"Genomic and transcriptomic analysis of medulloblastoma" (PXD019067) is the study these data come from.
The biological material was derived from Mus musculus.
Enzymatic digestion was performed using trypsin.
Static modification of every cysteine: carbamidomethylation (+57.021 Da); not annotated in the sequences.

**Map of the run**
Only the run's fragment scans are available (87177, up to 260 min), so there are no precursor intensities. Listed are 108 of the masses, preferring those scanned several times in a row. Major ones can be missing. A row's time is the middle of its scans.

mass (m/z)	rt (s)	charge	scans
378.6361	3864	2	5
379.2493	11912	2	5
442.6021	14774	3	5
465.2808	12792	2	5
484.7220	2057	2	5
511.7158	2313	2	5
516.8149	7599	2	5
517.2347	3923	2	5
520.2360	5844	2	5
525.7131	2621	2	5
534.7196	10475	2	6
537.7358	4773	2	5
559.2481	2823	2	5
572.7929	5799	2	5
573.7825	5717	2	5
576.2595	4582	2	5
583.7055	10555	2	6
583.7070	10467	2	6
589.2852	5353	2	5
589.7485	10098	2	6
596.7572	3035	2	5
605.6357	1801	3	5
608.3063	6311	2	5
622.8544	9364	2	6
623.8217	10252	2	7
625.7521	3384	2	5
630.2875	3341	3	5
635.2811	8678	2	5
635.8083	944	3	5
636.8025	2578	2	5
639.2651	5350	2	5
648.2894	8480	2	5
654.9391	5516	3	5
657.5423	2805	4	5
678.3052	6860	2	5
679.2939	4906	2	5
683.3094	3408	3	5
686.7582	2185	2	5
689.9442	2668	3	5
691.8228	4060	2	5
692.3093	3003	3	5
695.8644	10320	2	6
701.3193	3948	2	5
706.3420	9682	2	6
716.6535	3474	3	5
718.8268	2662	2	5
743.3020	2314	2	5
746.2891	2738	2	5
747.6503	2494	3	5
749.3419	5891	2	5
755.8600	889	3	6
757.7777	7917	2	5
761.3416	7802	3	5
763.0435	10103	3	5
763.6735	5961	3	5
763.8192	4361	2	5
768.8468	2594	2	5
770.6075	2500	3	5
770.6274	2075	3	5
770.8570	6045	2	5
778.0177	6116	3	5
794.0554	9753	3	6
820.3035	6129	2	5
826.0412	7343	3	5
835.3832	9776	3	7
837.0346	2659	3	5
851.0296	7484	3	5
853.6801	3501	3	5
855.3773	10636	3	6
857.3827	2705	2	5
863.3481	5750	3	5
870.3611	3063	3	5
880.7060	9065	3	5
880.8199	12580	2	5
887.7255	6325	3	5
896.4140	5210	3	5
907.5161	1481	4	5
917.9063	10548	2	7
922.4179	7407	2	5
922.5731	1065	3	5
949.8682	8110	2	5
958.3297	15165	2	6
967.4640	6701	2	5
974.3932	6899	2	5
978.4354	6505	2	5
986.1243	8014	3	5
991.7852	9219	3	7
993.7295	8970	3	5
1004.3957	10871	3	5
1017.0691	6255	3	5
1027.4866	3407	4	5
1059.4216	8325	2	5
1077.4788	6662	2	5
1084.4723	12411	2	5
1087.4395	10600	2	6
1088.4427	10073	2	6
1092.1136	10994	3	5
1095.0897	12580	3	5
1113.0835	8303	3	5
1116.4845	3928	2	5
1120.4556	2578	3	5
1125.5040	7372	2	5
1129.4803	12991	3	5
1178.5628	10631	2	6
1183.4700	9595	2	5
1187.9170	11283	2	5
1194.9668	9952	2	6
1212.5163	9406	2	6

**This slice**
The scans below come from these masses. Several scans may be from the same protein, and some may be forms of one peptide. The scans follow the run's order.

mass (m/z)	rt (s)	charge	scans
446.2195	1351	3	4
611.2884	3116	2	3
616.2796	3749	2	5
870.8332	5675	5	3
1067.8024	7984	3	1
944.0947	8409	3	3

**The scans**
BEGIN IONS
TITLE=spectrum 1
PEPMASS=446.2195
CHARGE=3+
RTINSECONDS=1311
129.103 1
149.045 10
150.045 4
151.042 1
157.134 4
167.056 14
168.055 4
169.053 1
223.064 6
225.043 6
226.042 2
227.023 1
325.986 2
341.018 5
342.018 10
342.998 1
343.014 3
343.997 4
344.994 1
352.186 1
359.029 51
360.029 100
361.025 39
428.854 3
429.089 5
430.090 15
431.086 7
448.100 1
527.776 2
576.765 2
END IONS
Likeliest peptide: AIPEQHS[+79.9663]PHLK [weak]
Ion assignments:
* 576.765 = y9 2+
* 129.103 = y1-H2O
* 527.776 = y9-H3PO4 2+
* 157.134 = a2

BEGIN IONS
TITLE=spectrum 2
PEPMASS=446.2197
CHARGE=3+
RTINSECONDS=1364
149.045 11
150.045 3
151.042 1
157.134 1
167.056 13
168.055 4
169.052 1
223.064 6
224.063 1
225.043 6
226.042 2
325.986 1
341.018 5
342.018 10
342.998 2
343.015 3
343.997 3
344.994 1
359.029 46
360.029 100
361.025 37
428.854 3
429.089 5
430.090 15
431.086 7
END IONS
Likeliest peptide: AIPEQHS[+79.9663]PHLK [weak]
Ion assignments:
* 157.134 = a2

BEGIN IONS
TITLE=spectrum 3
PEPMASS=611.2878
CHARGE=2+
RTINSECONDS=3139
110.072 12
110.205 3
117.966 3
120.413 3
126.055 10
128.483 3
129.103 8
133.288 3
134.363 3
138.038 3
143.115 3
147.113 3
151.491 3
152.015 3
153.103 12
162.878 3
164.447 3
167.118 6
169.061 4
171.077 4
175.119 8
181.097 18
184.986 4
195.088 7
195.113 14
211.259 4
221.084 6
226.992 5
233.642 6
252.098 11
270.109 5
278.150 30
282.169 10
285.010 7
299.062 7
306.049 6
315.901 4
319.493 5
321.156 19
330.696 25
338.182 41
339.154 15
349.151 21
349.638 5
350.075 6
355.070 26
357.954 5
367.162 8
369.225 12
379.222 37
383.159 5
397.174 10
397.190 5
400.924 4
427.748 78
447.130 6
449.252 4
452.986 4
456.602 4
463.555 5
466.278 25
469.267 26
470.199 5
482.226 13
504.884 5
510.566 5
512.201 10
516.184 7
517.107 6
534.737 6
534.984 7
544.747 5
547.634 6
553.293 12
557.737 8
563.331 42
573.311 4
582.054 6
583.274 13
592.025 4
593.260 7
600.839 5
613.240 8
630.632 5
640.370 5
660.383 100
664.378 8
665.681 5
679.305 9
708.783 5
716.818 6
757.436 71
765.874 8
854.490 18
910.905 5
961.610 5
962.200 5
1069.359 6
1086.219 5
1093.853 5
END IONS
Likeliest peptide: EGT[+79.9663]PPPPPPPR [very strong]
Ion assignments:
* 175.119 = y1
* 369.225 = y3
* 466.278 = y4
* 563.331 = y5
* 282.169 = y5 2+
* 660.383 = y6
* 330.696 = y6 2+
* 757.436 = y7
* 379.222 = y7 2+
* 854.490 = y8
* 427.748 = y8 2+
* 449.252 = y4-NH3
* 469.267 = y9-H3PO4 2+
* 169.061 = b2-H2O
* 270.109 = b3-H3PO4
* 350.075 = b3-H2O
* 367.162 = b4-H3PO4
* 447.130 = b4-H2O
* 167.118 = int(PP-CO)
* 195.113 = int(PP)

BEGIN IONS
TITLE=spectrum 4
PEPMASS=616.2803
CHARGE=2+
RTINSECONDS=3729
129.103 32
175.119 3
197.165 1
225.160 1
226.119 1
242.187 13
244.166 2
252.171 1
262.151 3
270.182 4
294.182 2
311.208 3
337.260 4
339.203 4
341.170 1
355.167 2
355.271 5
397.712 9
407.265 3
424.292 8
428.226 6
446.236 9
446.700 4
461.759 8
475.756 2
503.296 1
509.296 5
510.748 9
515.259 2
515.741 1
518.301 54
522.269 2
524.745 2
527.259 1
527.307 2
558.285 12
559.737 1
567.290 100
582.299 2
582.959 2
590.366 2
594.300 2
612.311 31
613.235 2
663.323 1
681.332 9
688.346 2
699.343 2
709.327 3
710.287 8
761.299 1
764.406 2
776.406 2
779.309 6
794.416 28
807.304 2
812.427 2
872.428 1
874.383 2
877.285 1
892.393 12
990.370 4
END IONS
Likeliest peptide: LKLS[+79.9663]PS[+79.9663]PSSR [very strong]
Ion assignments:
* 175.119 = y1
* 262.151 = y2
* 446.236 = y4
* 613.235 = y5
* 710.287 = y6
* 877.285 = y7
* 990.370 = y8
* 559.737 = y9 2+
* 242.187 = b2
* 355.271 = b3
* 522.269 = b4
* 428.226 = y4-H2O
* 515.259 = y5-H3PO4
* 612.311 = y6-H3PO4
* 779.309 = y7-H3PO4
* 892.393 = y8-H3PO4
* 446.700 = y8-H3PO4 2+
* 510.748 = y9-H3PO4 2+
* 225.160 = b2-NH3
* 337.260 = b3-H2O
* 424.292 = b4-H3PO4
* 688.346 = b6-H3PO4
* 872.428 = b8-H3PO4
* 567.290 = prec-H3PO4 2+

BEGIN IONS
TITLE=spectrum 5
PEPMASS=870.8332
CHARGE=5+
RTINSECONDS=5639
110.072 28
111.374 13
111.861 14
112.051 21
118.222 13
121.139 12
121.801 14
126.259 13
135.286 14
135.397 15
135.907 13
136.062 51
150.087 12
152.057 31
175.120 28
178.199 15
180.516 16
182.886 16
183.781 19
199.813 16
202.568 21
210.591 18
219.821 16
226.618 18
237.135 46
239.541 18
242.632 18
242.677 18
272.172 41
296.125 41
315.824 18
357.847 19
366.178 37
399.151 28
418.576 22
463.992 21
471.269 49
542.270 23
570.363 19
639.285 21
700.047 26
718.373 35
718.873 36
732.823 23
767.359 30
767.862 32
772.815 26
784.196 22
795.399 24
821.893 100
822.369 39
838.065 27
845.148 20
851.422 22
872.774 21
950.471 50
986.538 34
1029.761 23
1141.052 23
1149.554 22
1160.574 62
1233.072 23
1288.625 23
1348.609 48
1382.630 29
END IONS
Likeliest peptide: VHEPPREDTVPPKPVPPVPPPTQHLQPEGDVSQQSGGS[+79.9663]PR [weak]; VHEPPREDTVPPKPVPPVPPPTQHLQPEGDVSQQS[+79.9663]GGSPR [very weak]
Ion assignments (top candidate):
* 175.120 = y1
* 272.172 = y2
* 237.135 = b2
* 366.178 = b3
* 1160.574 = b10
* 986.538 = b18 2+
* 1382.630 = y14-H3PO4
* 1141.052 = y22-H3PO4 2+
* 542.270 = b5-H2O
* 399.151 = int(PEGD)
* 110.072 = imm. H

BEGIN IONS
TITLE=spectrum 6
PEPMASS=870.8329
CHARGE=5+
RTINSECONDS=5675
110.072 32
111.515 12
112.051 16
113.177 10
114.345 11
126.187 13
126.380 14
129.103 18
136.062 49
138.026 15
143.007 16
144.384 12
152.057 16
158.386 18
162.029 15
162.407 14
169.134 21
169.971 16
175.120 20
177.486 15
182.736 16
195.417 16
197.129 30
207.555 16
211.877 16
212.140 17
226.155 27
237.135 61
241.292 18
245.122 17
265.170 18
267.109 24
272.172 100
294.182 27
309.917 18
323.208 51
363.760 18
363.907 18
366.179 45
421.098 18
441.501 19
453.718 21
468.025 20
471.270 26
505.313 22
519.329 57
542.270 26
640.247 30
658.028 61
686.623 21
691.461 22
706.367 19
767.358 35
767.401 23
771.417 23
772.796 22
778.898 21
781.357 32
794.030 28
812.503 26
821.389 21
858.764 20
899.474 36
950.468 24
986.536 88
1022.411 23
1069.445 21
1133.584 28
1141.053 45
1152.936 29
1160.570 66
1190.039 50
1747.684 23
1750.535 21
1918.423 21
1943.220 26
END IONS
Likeliest peptide: VHEPPREDTVPPKPVPPVPPPTQHLQPEGDVSQQSGGS[+79.9663]PR [weak]; VHEPPREDTVPPKPVPPVPPPTQHLQPEGDVSQQS[+79.9663]GGSPR [very weak]
Ion assignments (top candidate):
* 175.120 = y1
* 272.172 = y2
* 640.247 = y6
* 1190.039 = y22 2+
* 237.135 = b2
* 366.179 = b3
* 1160.570 = b10
* 986.536 = b18 2+
* 658.028 = b18 3+
* 1141.053 = y22-H3PO4 2+
* 542.270 = b5-H2O
* 294.182 = int(VPP)
* 323.208 = int(PPK)
* 519.329 = int(PPKPV)
* 110.072 = imm. H

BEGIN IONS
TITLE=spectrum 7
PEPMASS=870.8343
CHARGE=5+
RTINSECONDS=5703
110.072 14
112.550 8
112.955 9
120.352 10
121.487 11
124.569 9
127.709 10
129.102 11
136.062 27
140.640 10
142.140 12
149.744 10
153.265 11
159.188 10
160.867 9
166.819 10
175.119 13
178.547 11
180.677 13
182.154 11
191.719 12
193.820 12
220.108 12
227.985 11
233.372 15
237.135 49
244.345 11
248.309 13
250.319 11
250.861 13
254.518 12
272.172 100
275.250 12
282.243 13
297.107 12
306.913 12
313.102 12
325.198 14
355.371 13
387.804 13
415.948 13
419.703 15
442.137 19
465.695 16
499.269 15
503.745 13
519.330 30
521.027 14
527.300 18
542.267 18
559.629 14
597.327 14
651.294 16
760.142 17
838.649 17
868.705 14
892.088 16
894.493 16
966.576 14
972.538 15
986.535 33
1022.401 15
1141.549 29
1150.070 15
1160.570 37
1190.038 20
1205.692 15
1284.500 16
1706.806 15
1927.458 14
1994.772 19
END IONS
Likeliest peptide: VHEPPREDTVPPKPVPPVPPPTQHLQPEGDVSQQSGGS[+79.9663]PR [weak]
Ion assignments:
* 175.119 = y1
* 272.172 = y2
* 1190.038 = y22 2+
* 237.135 = b2
* 1160.570 = b10
* 986.535 = b18 2+
* 542.267 = b5-H2O
* 519.330 = int(PPKPV)
* 110.072 = imm. H

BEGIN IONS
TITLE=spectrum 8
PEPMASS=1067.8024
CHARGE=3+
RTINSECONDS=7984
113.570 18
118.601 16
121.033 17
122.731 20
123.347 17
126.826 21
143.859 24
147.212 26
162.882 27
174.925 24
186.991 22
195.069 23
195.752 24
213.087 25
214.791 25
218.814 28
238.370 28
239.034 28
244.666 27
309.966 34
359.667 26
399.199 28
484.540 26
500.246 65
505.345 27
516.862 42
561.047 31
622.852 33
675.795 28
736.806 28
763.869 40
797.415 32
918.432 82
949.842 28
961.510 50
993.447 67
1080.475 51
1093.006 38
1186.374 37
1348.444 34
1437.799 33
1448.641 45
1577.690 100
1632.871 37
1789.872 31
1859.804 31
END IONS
Likeliest peptide: SLGYHSGAGYSPDGVEPIS[+79.9663]PVSS[+79.9663]PSLTHDK [very weak]; SLGYHSGAGYSPDGVEPISPVS[+79.9663]S[+79.9663]PSLTHDK [very weak]; SLGYHSGAGYSPDGVEPIS[+79.9663]PVS[+79.9663]SPSLTHDK [very weak]
Ion assignments (top candidate):
* 399.199 = y3
* 500.246 = y4
* 797.415 = y7
* 993.447 = b10
* 1080.475 = b11
* 1448.641 = b15
* 1577.690 = b16
* 763.869 = y14-H3PO4 2+

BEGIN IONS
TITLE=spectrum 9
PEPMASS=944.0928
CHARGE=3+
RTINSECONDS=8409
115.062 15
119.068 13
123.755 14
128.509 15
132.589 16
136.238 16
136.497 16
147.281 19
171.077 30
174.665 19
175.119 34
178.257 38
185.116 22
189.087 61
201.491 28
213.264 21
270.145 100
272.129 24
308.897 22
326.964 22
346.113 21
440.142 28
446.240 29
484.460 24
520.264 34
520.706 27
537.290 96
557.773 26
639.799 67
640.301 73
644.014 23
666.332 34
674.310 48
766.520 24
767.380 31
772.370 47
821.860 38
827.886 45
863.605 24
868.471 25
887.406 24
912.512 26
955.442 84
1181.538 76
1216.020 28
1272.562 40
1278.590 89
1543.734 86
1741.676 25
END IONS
Likeliest peptide: TSVLGSSEDAIEPVS[+79.9663]PPEGMTEPGHAR [strong]
Ion assignments:
* 175.119 = y1
* 537.290 = y5
* 666.332 = y6
* 767.380 = y7
* 955.442 = y9
* 1181.538 = y11
* 1278.590 = y12
* 639.799 = y12 2+
* 189.087 = b2
* 520.264 = y5-NH3
* 674.310 = y13-H3PO4 2+
* 1543.734 = y15-H3PO4
* 772.370 = y15-H3PO4 2+
* 171.077 = b2-H2O
* 270.145 = b3-H2O
* 640.301 = y12 2+ isotope

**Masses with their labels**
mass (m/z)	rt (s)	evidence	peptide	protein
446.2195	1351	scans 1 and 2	AIPEQHS[+79.9663]PHLK (uncertain)	Ncor2, if the peptide is right
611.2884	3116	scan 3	EGT[+79.9663]PPPPPPPR	Ncor2
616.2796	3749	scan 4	LKLS[+79.9663]PS[+79.9663]PSSR	Lmnb1 (or a close relative)
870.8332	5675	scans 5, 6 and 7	VHEPPREDTVPPKPVPPVPPPTQHLQPEGDVSQQSGGS[+79.9663]PR (uncertain)	Ncor2, if the peptide is right
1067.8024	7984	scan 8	SLGYHSGAGYSPDGVEPIS[+79.9663]PVSS[+79.9663]PSLTHDK (only a guess)	Ncor2, if the peptide is right
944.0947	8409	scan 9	TSVLGSSEDAIEPVS[+79.9663]PPEGMTEPGHAR	Ncor2

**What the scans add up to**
- Scans 3 and 9: 2 peptides of Nuclear receptor corepressor 2 (Ncor2, Q9WU42). These scans cover residues 1348-1358 and 2167-2193 of its 2472 residues. Scans 1, 2, 5, 6, 7 and 8 may belong here too.